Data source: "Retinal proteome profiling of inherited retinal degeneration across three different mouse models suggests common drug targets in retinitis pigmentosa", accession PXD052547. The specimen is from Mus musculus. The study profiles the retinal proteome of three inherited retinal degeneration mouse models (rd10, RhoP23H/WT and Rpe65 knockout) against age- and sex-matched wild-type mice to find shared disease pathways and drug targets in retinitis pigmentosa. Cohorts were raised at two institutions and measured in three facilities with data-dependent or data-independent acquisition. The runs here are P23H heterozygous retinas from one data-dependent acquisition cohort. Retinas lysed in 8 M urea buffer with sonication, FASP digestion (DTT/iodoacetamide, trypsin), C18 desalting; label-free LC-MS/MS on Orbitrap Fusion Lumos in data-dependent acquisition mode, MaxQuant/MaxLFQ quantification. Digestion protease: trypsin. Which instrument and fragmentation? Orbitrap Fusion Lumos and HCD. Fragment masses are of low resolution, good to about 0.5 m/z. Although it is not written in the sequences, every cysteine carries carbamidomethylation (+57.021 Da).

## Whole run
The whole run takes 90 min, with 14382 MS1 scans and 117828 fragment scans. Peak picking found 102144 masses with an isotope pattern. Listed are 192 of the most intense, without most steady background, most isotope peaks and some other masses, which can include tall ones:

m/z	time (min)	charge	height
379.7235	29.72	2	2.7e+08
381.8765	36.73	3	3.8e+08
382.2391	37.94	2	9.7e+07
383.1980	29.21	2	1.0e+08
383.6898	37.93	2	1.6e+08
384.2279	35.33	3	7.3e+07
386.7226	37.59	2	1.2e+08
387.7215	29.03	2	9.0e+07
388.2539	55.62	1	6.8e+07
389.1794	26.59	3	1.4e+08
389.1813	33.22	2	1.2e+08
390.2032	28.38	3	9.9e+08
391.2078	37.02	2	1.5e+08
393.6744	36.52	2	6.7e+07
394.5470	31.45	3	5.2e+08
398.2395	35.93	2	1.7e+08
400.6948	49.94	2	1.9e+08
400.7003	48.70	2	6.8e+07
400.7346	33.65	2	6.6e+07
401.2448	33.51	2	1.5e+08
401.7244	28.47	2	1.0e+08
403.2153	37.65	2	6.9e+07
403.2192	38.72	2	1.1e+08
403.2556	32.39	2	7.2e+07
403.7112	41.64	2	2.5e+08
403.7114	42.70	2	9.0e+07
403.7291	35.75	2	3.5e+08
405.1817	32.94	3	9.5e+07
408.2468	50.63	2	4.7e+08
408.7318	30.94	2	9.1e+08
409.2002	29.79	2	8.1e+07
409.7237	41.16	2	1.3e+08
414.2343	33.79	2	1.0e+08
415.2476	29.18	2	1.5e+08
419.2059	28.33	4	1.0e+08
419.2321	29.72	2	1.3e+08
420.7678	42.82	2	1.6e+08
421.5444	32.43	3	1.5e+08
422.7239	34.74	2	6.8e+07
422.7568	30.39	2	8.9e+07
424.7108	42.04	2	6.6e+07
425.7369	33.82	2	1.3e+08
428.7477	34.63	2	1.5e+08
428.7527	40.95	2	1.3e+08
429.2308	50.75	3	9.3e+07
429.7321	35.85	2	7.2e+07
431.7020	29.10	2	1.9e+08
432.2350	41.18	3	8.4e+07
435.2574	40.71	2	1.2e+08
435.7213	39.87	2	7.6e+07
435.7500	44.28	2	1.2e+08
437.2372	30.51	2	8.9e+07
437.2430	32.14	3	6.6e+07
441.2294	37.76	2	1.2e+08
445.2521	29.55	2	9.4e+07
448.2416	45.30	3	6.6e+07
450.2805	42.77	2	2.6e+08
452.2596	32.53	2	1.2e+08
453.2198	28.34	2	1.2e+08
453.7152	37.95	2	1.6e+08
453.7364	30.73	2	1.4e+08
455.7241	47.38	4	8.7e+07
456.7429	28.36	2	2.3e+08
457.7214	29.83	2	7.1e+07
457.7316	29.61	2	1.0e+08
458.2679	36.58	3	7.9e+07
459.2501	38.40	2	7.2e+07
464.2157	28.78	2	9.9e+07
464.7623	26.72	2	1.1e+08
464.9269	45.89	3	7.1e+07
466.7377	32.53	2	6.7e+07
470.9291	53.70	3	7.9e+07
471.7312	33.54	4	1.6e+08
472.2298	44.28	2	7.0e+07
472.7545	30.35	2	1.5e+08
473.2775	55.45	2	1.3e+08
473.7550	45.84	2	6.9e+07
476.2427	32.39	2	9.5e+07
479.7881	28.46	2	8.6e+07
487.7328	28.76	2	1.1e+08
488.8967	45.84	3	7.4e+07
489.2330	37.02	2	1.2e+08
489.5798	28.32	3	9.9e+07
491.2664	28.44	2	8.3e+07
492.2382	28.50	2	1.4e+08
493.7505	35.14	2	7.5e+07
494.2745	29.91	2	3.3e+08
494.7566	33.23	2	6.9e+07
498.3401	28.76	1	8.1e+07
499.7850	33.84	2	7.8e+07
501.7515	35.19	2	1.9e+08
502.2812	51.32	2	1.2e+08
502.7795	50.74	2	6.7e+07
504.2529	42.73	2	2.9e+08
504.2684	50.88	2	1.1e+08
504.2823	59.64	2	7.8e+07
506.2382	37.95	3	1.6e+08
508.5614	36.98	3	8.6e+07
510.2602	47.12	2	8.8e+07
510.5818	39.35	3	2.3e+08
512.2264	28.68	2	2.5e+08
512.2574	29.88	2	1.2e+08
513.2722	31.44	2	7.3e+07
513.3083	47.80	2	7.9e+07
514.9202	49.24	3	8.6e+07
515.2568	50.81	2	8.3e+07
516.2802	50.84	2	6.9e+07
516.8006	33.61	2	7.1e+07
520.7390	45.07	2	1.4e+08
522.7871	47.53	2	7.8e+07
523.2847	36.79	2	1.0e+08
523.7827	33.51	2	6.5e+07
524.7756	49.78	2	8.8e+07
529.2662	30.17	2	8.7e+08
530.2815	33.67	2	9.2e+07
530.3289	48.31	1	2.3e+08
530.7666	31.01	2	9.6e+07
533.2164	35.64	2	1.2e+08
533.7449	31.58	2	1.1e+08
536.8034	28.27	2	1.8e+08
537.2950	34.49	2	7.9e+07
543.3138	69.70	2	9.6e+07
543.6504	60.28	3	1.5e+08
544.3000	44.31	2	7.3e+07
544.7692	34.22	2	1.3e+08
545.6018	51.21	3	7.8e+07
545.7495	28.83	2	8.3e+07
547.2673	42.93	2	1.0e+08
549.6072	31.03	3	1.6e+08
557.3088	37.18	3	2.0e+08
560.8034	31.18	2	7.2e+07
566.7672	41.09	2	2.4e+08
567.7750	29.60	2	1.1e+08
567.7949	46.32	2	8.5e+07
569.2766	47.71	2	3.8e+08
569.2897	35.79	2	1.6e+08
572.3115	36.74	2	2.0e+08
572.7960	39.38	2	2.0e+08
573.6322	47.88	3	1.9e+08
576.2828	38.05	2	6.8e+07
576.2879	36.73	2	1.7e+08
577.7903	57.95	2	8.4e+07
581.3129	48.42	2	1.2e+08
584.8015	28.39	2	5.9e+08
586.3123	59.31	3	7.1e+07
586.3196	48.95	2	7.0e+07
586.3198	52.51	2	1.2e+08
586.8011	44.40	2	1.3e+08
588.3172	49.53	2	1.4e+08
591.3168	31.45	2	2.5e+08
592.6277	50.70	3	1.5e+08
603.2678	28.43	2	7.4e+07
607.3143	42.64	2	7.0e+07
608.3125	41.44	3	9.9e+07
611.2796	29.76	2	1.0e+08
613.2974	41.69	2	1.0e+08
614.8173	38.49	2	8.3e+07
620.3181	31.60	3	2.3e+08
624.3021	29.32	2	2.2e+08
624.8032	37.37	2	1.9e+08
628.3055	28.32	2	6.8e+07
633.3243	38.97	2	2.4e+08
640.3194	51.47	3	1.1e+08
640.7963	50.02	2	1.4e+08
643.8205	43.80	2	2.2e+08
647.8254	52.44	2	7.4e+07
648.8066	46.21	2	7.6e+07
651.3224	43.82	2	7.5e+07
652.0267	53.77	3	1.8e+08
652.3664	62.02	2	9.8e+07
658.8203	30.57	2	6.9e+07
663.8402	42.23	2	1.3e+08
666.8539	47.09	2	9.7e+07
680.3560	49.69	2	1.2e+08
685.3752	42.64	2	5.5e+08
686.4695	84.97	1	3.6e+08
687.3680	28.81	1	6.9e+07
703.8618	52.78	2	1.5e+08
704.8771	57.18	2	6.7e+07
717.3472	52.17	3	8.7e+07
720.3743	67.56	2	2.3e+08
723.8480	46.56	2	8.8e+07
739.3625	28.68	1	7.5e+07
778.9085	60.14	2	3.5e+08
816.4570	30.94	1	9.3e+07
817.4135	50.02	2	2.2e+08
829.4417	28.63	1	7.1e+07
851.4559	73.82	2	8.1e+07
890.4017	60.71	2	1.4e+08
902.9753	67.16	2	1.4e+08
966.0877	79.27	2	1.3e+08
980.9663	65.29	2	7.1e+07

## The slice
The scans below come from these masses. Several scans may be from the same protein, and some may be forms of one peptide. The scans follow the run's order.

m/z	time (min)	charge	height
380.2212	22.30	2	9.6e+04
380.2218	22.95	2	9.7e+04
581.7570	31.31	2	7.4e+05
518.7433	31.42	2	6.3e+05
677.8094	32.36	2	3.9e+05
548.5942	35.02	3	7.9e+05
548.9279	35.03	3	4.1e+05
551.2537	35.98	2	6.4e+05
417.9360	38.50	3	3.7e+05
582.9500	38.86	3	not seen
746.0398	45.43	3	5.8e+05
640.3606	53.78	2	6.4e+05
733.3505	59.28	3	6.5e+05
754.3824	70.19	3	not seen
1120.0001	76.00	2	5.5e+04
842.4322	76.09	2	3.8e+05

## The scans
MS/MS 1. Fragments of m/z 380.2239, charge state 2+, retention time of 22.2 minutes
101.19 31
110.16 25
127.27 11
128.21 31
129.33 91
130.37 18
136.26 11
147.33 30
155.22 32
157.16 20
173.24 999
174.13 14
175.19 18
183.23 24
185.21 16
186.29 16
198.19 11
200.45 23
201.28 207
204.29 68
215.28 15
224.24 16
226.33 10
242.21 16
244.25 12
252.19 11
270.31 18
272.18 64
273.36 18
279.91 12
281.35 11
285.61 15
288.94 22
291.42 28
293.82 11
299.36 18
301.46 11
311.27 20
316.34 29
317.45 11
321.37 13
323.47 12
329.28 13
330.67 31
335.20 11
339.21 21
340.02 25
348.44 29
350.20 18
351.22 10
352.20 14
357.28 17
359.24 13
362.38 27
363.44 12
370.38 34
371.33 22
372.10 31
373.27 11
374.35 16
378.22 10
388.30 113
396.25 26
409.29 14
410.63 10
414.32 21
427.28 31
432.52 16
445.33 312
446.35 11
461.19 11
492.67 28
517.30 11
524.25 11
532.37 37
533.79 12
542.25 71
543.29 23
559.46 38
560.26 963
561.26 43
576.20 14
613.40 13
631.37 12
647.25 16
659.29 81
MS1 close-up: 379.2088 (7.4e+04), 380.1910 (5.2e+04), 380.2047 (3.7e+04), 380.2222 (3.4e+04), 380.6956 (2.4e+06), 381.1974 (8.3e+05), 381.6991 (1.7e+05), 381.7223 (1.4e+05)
Interpretation: AGADLKGK 50%; KAVQEGK 10%; another sequence or form 40%
The evidence is split between these peptides.
Peaks accounted for (best match): y1 (147.33); y2 (204.29); y4 (445.33); y5 (560.26); a2 (101.19); b2 or y1-H2O (129.33); y4 isotope (446.35); y5 isotope (561.26)

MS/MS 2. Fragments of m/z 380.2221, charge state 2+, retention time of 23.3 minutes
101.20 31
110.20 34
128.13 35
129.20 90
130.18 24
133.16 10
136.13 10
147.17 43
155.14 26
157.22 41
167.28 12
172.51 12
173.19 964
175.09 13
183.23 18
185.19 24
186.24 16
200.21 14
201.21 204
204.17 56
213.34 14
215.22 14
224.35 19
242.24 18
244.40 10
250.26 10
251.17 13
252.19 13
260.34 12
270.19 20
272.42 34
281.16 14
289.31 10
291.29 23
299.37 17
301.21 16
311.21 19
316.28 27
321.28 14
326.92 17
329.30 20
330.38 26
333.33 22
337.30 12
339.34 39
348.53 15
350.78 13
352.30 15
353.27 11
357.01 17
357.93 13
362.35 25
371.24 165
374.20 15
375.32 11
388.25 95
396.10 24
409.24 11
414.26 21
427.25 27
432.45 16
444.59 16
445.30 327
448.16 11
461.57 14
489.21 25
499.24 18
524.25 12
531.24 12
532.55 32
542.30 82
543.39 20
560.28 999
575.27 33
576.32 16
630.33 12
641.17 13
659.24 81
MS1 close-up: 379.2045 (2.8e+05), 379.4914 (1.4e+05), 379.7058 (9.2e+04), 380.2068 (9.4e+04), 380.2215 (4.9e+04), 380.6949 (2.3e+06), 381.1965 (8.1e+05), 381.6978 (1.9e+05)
Interpretation: KAVQEGK 65%; AQVSQVK 30%
The evidence is split between these peptides.
Peaks accounted for (best match): y1 (147.17); y2 (204.17); y3 (333.33); y5 (560.28); b4 (427.25); y1-H2O (129.20); y5-H2O (542.30); a1 (101.20); p-H2O^2+ (371.24); y5-H2O isotope (543.39)

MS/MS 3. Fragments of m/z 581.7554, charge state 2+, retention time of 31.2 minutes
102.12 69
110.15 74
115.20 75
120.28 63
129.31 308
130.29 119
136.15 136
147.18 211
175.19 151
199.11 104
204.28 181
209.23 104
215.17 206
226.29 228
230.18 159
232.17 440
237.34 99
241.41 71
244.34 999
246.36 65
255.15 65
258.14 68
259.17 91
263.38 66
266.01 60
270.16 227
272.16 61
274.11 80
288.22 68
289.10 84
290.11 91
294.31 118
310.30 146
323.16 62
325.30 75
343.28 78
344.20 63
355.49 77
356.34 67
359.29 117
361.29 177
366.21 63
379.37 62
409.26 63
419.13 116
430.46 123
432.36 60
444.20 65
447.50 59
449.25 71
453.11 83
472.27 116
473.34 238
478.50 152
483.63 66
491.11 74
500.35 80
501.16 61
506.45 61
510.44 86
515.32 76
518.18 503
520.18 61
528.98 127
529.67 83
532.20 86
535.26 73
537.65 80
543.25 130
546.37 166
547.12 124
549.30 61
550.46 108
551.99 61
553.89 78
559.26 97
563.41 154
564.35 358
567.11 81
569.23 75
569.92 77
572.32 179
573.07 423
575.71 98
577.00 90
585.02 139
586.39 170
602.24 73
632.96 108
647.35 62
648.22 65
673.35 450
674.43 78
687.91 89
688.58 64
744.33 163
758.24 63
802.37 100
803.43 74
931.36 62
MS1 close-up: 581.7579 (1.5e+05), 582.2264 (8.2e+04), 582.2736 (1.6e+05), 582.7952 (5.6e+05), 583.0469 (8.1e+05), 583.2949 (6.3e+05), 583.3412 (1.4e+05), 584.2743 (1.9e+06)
Interpretation: ACEESGGLDPK 99%
Peaks accounted for: y1 (147.18); y2 (244.34); y3 (359.29); y6 (586.39); y7 (673.35); y8 (802.37); y10^2+ (546.37); b2 (232.17); b3 (361.29); y1-H2O (129.31); y2-H2O (226.29); b3-H2O (343.28); b5-H2O (559.26); a5 (549.30); b4-H2O or y4 (472.27); p-H2O^2+ (573.07); y7 isotope (674.43)

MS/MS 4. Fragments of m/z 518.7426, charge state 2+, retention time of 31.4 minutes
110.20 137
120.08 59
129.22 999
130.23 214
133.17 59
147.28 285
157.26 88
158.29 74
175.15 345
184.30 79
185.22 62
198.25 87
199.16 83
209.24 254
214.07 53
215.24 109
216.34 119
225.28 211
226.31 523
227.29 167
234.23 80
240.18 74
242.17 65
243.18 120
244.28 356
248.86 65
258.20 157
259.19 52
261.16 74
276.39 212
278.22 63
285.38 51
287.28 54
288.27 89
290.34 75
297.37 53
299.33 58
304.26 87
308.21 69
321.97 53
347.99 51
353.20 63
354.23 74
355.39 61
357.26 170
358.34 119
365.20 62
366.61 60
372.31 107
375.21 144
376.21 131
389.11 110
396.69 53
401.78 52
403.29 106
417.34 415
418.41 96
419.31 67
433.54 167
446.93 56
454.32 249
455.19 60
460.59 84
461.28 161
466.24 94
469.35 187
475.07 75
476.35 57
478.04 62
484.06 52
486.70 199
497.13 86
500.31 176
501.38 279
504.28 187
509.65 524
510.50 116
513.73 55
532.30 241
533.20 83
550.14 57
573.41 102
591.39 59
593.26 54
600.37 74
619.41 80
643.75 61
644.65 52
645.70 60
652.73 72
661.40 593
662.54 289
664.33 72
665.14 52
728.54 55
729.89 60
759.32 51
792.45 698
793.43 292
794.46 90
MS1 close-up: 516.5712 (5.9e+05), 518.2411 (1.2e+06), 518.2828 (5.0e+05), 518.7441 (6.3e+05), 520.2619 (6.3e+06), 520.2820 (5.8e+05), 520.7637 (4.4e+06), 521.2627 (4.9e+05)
Interpretation: DKMEDIER via the M+1 peak 90%; QDMEASSLR 5%
The evidence is split between these peptides.
Peaks accounted for (best match): y1 (175.15); y2 (304.26); y3 (417.34); y4 (532.30); y5 (661.40); y6 (792.45); b2 (244.28); b3 (375.21); b4 (504.28); b5 (619.41); y2-NH3 (287.28); b3-H2O (357.26); p-H2O^2+ (509.65); y3 isotope (418.41); y4 isotope (533.20); y5 isotope (662.54); y6 isotope (793.43)

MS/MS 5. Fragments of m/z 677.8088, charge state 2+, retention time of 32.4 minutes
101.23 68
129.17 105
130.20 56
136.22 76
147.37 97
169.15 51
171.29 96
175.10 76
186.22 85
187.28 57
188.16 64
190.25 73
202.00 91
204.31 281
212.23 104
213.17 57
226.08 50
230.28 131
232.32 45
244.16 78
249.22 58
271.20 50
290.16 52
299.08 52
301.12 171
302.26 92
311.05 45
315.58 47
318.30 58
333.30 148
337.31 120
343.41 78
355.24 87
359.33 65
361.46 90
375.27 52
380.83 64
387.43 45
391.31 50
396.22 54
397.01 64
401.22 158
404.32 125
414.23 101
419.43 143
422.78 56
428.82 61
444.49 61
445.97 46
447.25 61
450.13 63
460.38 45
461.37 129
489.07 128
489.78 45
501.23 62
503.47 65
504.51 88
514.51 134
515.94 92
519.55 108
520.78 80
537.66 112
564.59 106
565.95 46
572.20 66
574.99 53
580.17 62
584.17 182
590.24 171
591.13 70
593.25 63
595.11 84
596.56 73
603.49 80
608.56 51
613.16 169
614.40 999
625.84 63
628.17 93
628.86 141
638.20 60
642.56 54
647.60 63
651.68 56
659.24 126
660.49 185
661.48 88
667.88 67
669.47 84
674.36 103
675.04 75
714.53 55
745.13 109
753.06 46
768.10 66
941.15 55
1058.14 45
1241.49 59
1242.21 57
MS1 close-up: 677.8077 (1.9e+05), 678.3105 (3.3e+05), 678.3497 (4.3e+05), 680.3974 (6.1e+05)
Interpretation: IGQDSTYEQEGK 99%
Peaks accounted for: y1 (147.37); y2 (204.31); y3 (333.30); y4 (461.37); y5 (590.24); y11 (1241.49); b2 (171.29); b4 (414.23); b5 (501.23); y1-H2O (129.17); y2-H2O (186.22); b4-H2O (396.22); a3 (271.20); Imm-Y (136.22); y5 isotope (591.13)

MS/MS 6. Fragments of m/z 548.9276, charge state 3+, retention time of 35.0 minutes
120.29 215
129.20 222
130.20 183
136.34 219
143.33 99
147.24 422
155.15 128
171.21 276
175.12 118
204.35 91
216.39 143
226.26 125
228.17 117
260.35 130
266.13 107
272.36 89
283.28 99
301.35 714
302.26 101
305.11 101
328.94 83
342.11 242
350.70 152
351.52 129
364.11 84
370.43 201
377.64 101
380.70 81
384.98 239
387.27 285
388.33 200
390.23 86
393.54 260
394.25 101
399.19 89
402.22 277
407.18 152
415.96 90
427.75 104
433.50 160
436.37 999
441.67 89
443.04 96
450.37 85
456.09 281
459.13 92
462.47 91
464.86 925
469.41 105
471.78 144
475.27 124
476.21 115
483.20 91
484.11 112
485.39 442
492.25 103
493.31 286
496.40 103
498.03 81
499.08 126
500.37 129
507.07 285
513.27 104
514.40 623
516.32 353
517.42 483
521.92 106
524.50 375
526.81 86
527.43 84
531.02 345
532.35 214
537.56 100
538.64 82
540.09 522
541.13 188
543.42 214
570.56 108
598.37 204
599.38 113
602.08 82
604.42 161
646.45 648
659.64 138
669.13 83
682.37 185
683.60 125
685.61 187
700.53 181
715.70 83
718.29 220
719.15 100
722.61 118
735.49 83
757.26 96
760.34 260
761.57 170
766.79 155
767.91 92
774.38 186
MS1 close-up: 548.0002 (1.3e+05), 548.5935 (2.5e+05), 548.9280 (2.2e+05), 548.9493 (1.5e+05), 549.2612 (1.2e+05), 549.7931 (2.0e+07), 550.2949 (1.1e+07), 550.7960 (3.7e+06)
Interpretation: SYHQPSLANDETPGK via the M+1 peak 99%
Peaks accounted for: y1 (147.24); y2 (204.35); y3 (301.35); y4 (402.22); y6 (646.45); y7 (760.34); b6 (700.53); b8^2+ (443.04); b4 or y10^2+ (516.32)

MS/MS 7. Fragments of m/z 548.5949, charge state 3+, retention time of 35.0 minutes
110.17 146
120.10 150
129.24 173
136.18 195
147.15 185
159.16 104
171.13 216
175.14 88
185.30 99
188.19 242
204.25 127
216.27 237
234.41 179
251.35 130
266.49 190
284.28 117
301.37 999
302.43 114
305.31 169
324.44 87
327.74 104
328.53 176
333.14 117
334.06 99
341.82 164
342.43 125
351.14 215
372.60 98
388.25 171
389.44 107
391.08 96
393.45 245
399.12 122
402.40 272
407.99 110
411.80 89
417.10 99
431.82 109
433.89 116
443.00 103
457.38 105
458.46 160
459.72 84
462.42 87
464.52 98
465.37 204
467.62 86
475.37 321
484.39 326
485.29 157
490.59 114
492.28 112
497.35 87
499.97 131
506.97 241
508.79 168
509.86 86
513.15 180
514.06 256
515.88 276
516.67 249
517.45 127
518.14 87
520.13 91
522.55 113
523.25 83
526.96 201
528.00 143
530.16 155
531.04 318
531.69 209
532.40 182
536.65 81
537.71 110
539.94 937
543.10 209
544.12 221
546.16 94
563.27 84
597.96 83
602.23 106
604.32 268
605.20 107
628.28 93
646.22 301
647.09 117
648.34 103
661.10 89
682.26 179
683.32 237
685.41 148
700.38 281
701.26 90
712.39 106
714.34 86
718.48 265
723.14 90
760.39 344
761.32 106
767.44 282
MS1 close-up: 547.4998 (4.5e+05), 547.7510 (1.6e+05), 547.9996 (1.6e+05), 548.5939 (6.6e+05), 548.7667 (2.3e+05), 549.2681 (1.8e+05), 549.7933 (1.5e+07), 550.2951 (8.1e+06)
Interpretation: SYHQPSLANDETPGK 99%
Peaks accounted for: y1 (147.15); y2 (204.25); y3 (301.37); y4 (402.40); y5 (531.04); y6 (646.22); y7 (760.39); b3 (388.25); b6 (700.38); b8^2+ (443.00); b9^2+ (499.97); Imm-H (110.17); Imm-Y (136.18); y6 isotope (647.09); b6 isotope (701.26); y7 isotope (761.32)

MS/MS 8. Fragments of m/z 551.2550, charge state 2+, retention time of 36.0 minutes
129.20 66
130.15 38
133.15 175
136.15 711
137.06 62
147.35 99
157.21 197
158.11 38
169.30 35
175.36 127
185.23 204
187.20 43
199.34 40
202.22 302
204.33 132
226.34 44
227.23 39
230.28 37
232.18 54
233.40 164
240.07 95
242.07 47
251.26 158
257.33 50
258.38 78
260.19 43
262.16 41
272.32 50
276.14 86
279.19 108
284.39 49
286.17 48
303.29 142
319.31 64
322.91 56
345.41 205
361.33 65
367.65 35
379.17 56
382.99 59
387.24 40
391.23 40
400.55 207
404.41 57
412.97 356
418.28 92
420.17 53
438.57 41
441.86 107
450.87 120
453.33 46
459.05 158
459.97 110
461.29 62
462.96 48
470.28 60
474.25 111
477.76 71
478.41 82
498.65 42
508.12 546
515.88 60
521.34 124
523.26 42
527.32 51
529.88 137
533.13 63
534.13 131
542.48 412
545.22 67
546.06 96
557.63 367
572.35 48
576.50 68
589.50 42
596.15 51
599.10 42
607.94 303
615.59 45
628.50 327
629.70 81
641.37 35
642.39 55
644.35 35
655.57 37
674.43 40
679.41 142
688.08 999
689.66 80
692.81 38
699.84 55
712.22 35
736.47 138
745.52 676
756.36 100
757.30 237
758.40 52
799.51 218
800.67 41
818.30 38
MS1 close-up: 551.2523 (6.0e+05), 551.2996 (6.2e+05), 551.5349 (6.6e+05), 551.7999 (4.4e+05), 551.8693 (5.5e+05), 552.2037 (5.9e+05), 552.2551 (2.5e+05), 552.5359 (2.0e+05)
Interpretation: SPCEAPDGLR 99%
Peaks accounted for: y1 (175.36); y3 (345.41); y5 (557.63); y6 (628.50); y9^2+ (508.12); b2 (185.23); b4 (474.25); b5 (545.22); b6 (642.39); b5-H2O (527.32); a2 or y1-H2O (157.21); b7 or y7 (757.30); p-H2O^2+ (542.48)

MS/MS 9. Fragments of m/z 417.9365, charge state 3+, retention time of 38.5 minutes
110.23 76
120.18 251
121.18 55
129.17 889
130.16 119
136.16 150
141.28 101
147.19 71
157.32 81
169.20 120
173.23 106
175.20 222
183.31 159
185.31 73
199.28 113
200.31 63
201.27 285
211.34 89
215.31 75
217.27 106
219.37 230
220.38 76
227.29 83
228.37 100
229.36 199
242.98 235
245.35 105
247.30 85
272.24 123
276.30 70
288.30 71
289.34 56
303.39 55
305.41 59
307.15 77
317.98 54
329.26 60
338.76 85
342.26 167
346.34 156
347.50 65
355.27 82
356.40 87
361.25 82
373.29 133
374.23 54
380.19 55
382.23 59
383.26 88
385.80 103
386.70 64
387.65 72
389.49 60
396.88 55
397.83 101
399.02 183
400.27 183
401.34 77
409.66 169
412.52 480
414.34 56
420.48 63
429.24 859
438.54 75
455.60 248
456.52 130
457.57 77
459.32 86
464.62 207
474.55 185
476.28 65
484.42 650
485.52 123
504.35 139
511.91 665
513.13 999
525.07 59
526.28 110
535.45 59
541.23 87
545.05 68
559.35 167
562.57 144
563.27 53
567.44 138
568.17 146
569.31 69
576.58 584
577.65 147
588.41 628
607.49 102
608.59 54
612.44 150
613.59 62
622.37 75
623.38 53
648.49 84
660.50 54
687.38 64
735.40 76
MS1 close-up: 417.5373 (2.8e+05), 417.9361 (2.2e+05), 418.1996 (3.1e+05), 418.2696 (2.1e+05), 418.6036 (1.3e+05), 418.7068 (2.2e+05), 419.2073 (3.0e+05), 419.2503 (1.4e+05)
Interpretation: KVPAPFKPVIR 99%
Peaks accounted for: y1 (175.20); y2 (288.30); y4 (484.42); y5 (612.44); y7^2+ (429.24); y8^2+ (464.62); y9^2+ (513.13); y10^2+ (562.57); b5^2+ (247.30); Imm-F (120.18); y4 isotope (485.52); y5 isotope (613.59)

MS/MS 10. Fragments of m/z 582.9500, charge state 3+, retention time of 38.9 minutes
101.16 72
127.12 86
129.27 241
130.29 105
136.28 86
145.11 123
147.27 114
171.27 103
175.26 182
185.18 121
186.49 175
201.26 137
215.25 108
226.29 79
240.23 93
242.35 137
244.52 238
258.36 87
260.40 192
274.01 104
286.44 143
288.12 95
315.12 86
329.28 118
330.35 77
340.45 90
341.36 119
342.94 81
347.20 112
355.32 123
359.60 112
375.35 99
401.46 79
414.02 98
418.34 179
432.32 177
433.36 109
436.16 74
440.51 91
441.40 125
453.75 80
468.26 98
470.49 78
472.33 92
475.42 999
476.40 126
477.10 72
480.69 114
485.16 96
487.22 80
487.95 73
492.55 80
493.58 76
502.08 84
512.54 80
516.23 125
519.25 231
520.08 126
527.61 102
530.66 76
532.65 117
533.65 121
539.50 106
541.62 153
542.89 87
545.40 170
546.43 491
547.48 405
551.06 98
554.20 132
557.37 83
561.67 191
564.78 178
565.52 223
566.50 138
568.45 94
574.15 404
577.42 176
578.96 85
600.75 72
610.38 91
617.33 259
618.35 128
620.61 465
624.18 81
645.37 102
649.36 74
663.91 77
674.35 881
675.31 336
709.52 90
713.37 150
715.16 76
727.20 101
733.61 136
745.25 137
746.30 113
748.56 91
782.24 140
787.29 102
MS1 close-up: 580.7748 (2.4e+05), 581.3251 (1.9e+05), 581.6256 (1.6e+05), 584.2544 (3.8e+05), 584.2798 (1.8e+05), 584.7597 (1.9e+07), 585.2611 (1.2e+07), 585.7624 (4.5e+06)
Interpretation: EKETGEAVDLGAAGAGDR via the M+1 peak 99%
Peaks accounted for: y1 (175.26); y3 (347.20); y4 (418.34); y5 (475.42); y6 (546.43); y7 (617.33); b2 (258.36); b5 (545.40); b11^2+ (565.52); b4-H2O (470.49); y8 or b6 (674.35); y5 isotope (476.40); y7 isotope (618.35)

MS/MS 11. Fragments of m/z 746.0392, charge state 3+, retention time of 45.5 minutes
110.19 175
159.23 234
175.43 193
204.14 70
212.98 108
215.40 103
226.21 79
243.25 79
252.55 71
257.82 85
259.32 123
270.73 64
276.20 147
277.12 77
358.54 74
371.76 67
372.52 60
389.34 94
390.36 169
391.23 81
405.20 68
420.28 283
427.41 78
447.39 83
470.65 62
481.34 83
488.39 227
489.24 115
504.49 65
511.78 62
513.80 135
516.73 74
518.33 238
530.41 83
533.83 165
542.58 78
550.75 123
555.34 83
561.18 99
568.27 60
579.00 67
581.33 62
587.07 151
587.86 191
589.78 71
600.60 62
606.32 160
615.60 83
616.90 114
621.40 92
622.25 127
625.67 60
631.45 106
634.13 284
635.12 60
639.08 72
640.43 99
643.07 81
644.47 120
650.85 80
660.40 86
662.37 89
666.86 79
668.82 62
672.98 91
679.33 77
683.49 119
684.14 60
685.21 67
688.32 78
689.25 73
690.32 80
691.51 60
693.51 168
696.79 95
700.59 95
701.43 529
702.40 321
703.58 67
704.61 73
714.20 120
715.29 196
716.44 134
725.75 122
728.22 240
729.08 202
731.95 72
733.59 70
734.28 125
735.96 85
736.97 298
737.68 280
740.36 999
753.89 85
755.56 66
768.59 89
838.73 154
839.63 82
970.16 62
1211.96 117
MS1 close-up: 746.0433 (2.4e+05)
Interpretation: GNSDRPLNDNQWHNVVITR via the M+1 peak 80%; another sequence or form 20%
Peaks accounted for: y2 (276.20); y3 (389.34); y4 (488.39); y6 (701.43); y10^2+ (634.13); b5 (530.41); b7 (740.36); b10^2+ (542.58); b11^2+ (606.32); b3 or y2-NH3 (259.32); Imm-H (110.19); Imm-W (159.23)

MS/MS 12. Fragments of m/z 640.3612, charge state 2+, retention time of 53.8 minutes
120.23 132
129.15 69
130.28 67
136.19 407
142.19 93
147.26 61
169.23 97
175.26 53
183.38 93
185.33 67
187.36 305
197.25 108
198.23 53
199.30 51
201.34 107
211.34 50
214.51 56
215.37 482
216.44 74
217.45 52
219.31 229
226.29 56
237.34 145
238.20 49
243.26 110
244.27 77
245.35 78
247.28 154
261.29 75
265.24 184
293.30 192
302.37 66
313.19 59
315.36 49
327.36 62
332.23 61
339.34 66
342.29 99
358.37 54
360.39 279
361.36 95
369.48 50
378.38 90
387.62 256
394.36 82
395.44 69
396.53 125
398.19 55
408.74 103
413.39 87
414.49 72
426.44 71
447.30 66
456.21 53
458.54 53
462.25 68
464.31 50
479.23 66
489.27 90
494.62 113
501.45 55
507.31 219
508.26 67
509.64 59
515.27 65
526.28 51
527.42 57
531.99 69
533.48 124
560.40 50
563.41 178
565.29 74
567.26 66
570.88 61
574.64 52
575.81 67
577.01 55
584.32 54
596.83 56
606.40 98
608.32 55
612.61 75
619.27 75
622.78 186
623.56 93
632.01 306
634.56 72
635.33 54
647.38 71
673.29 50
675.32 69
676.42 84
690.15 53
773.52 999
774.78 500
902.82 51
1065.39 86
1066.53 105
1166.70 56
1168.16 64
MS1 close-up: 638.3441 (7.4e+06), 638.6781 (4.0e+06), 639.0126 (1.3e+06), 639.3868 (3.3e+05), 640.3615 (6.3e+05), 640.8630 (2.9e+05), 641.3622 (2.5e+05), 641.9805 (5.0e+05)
Interpretation: ITYEPITTTLK 99%
Peaks accounted for: y1 (147.26); y4 (462.25); y5 (563.41); y6 (676.42); y7 (773.52); y7^2+ (387.62); y9 (1065.39); y9^2+ (533.48); y10 (1166.70); b2 (215.37); b3 (378.38); b4 (507.31); y1-H2O (129.15); y2-NH3 (243.26); b2-H2O (197.25); b3-H2O (360.39); b4-H2O (489.27); a2 (187.36); a4 (479.23); Imm-Y (136.19); b4 isotope (508.26)

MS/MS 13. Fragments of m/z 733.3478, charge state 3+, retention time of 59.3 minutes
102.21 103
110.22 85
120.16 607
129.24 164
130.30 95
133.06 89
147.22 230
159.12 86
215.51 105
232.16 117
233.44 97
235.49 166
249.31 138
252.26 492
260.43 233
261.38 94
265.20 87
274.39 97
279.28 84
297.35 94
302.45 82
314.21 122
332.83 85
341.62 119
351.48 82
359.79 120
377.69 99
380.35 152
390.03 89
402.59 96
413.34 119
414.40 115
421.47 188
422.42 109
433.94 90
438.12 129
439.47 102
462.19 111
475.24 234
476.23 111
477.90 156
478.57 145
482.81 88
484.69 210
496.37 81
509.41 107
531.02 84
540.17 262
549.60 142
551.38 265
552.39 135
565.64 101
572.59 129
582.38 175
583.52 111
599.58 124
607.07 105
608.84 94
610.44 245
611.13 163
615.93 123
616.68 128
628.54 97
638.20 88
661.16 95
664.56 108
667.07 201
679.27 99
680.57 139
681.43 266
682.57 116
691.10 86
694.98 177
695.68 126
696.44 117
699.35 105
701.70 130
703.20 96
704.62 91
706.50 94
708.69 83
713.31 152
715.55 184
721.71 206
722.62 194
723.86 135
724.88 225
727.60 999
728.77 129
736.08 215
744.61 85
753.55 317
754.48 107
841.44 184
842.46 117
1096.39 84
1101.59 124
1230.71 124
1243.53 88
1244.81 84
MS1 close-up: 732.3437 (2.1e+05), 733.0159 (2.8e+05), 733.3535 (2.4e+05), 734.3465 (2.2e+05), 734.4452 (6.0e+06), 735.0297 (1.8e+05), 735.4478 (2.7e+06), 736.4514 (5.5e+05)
Interpretation: NHQEEDLTEFLCANHVLK via the M+1 peak 90%
Peaks accounted for: y1 (147.22); y2 (260.43); y4 (496.37); y5 (610.44); y6 (681.43); y7 (841.44); y9 (1101.59); y9^2+ (551.38); y10 (1230.71); y10^2+ (615.93); b2 (252.26); b3 (380.35); b4 (509.41); b5 (638.20); b6 (753.55); b7^2+ (433.94); b10 (1243.53); y1-H2O (129.24); Imm-H (110.22); Imm-F (120.16); y6 isotope (682.57); b6 isotope (754.48); y7 isotope (842.46)

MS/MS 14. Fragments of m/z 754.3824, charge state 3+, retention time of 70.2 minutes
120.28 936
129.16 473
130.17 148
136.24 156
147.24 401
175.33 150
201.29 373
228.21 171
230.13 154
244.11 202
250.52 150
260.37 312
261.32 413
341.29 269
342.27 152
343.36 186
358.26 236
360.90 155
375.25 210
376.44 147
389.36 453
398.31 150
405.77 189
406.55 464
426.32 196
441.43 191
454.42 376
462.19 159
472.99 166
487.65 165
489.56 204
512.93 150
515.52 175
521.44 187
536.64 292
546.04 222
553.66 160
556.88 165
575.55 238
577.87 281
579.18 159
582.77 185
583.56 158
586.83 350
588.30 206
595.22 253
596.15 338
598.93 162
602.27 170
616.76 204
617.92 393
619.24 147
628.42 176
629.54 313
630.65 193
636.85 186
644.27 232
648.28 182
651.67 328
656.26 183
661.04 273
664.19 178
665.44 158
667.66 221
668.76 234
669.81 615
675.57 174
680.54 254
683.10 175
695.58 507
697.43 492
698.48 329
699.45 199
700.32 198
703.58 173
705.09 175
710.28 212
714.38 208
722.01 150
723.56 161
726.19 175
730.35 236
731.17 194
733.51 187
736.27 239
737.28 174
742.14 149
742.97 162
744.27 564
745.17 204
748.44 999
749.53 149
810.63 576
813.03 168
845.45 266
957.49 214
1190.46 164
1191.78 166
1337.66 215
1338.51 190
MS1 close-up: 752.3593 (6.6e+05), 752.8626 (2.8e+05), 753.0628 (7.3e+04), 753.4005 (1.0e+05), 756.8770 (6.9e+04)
Interpretation: DLKPENLLFTDENDNLEIK via the M+1 peak 75%; another sequence or form 25%
Peaks accounted for: y1 (147.24); y2 (260.37); y3 (389.36); y7 (845.45); y10^2+ (596.15); y11 (1337.66); y11^2+ (669.81); y12^2+ (726.19); b4 (454.42); b6 (697.43); b7 (810.63); b11^2+ (644.27); y1-H2O (129.16); a2 (201.29); p-H2O^3+ (748.44); Imm-F (120.28); y11 isotope (1338.51)

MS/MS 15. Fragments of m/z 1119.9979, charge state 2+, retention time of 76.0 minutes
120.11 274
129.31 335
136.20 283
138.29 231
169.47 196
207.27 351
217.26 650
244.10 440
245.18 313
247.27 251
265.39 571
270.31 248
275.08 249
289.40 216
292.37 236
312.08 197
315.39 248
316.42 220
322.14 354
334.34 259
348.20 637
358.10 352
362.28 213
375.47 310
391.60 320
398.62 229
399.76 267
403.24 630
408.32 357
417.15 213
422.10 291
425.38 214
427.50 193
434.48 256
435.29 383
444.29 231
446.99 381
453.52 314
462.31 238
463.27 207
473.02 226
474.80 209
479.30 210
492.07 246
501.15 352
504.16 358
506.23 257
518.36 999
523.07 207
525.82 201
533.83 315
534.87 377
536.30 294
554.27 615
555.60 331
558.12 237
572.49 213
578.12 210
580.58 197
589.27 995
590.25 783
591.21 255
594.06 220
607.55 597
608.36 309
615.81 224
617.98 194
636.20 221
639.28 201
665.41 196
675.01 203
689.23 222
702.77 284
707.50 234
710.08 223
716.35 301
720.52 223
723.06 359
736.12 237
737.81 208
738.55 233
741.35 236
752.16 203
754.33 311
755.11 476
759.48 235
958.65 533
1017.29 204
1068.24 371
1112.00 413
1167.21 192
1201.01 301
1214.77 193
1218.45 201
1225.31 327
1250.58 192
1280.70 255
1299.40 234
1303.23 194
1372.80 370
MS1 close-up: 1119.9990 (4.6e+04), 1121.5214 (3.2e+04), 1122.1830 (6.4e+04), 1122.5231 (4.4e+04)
Interpretation: EYQDAFLFN[Deamidated]ELKGETMDTS 75%; EYQDAFLFNELKGETMDTS via the M+1 peak 20%
Deamidation and a 13C precursor both add about 1 Da.
Peaks accounted for (best match): y2 (207.27); y3 (322.14); y4 (453.52); y5 (554.27); y12 (1372.80); b4 (536.30); b5 (607.55); b6 (754.33); y6-H2O (665.41); b3-H2O (403.24); b4-H2O (518.36); b5-H2O (589.27); a2 (265.39); Imm-F (120.11); Imm-Y (136.20); b5 isotope (608.36)

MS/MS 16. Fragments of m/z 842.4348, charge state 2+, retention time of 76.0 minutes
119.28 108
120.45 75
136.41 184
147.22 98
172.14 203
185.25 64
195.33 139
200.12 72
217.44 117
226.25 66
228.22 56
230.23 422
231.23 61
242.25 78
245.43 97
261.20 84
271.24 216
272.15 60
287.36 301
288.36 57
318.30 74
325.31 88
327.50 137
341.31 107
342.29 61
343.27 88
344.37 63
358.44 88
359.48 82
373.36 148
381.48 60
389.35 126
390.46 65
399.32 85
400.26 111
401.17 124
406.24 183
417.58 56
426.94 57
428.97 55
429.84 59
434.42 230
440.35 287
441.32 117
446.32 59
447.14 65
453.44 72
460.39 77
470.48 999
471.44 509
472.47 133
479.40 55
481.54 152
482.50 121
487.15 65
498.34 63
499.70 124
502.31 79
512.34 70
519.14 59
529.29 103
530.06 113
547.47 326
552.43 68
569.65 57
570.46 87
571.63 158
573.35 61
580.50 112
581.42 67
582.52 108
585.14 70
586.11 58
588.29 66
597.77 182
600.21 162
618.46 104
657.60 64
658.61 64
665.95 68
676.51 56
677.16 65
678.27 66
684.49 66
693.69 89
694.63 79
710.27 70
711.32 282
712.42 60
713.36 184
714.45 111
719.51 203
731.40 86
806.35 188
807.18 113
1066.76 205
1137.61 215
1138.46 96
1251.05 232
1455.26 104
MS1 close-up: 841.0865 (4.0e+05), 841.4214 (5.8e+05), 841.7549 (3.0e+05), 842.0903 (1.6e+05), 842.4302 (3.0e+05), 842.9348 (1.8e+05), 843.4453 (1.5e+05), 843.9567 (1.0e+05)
Interpretation: TQGFLALFSGDTGEIK 99%
Peaks accounted for: y1 (147.22); y3 (389.35); y4 (446.32); y7 (719.51); y8 (806.35); y10 (1066.76); y12 (1251.05); b2 (230.23); b3 (287.36); b4 (434.42); b6 (618.46); b7 (731.40); y2-H2O (242.25); a4 (406.24); y5 or b5 (547.47); b11 or y11 (1137.61); y8 isotope (807.18)

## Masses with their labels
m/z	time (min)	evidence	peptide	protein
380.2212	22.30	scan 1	AGADLKGK (only a guess)	-
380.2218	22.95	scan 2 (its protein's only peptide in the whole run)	KAVQEGK (uncertain)	Vmn2r58, if the peptide is right (rests on one peptide)
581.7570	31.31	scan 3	ACEESGGLDPK	Scn7a
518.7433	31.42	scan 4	DKMEDIER via the M+1 peak	-
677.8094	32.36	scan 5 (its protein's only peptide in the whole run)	IGQDSTYEQEGK	Grm6 (rests on one peptide)
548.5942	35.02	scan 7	SYHQPSLANDETPGK	Erich5
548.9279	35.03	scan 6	SYHQPSLANDETPGK via the M+1 peak	Erich5
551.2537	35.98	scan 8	SPCEAPDGLR	Erich5
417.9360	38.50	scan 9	KVPAPFKPVIR	Rps6ka5
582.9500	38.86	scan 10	EKETGEAVDLGAAGAGDR via the M+1 peak	Erich5
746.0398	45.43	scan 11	GNSDRPLNDNQWHNVVITR via the M+1 peak (uncertain)	Nrxn3, if the peptide is right
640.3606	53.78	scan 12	ITYEPITTTLK	Scn7a
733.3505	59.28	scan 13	NHQEEDLTEFLCANHVLK via the M+1 peak	Cnpy3
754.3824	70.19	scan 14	DLKPENLLFTDENDNLEIK via the M+1 peak (uncertain)	Rps6ka5, if the peptide is right
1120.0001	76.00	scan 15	EYQDAFLFN[Deamidated]ELKGETMDTS (uncertain)	Ruvbl2
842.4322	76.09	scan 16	TQGFLALFSGDTGEIK	Ruvbl2

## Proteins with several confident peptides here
- Scans 3 and 12: 2 peptides of Sodium channel protein type 7 subunit alpha (Scn7a, B1AYL1). These scans cover residues 405-415 and 1611-1621 of its 1681 residues.
- Scans 6, 7, 8 and 10: 3 peptides of Glutamate-rich protein 5 (Erich5, Q8K0S2). These scans cover residues 79-93, 269-278 and 343-360 of its 362 residues.
- Scans 15 and 16: 2 peptides of RuvB-like 2 (Ruvbl2, Q9WTM5). These scans cover residues 254-269 and 445-463 of its 463 residues.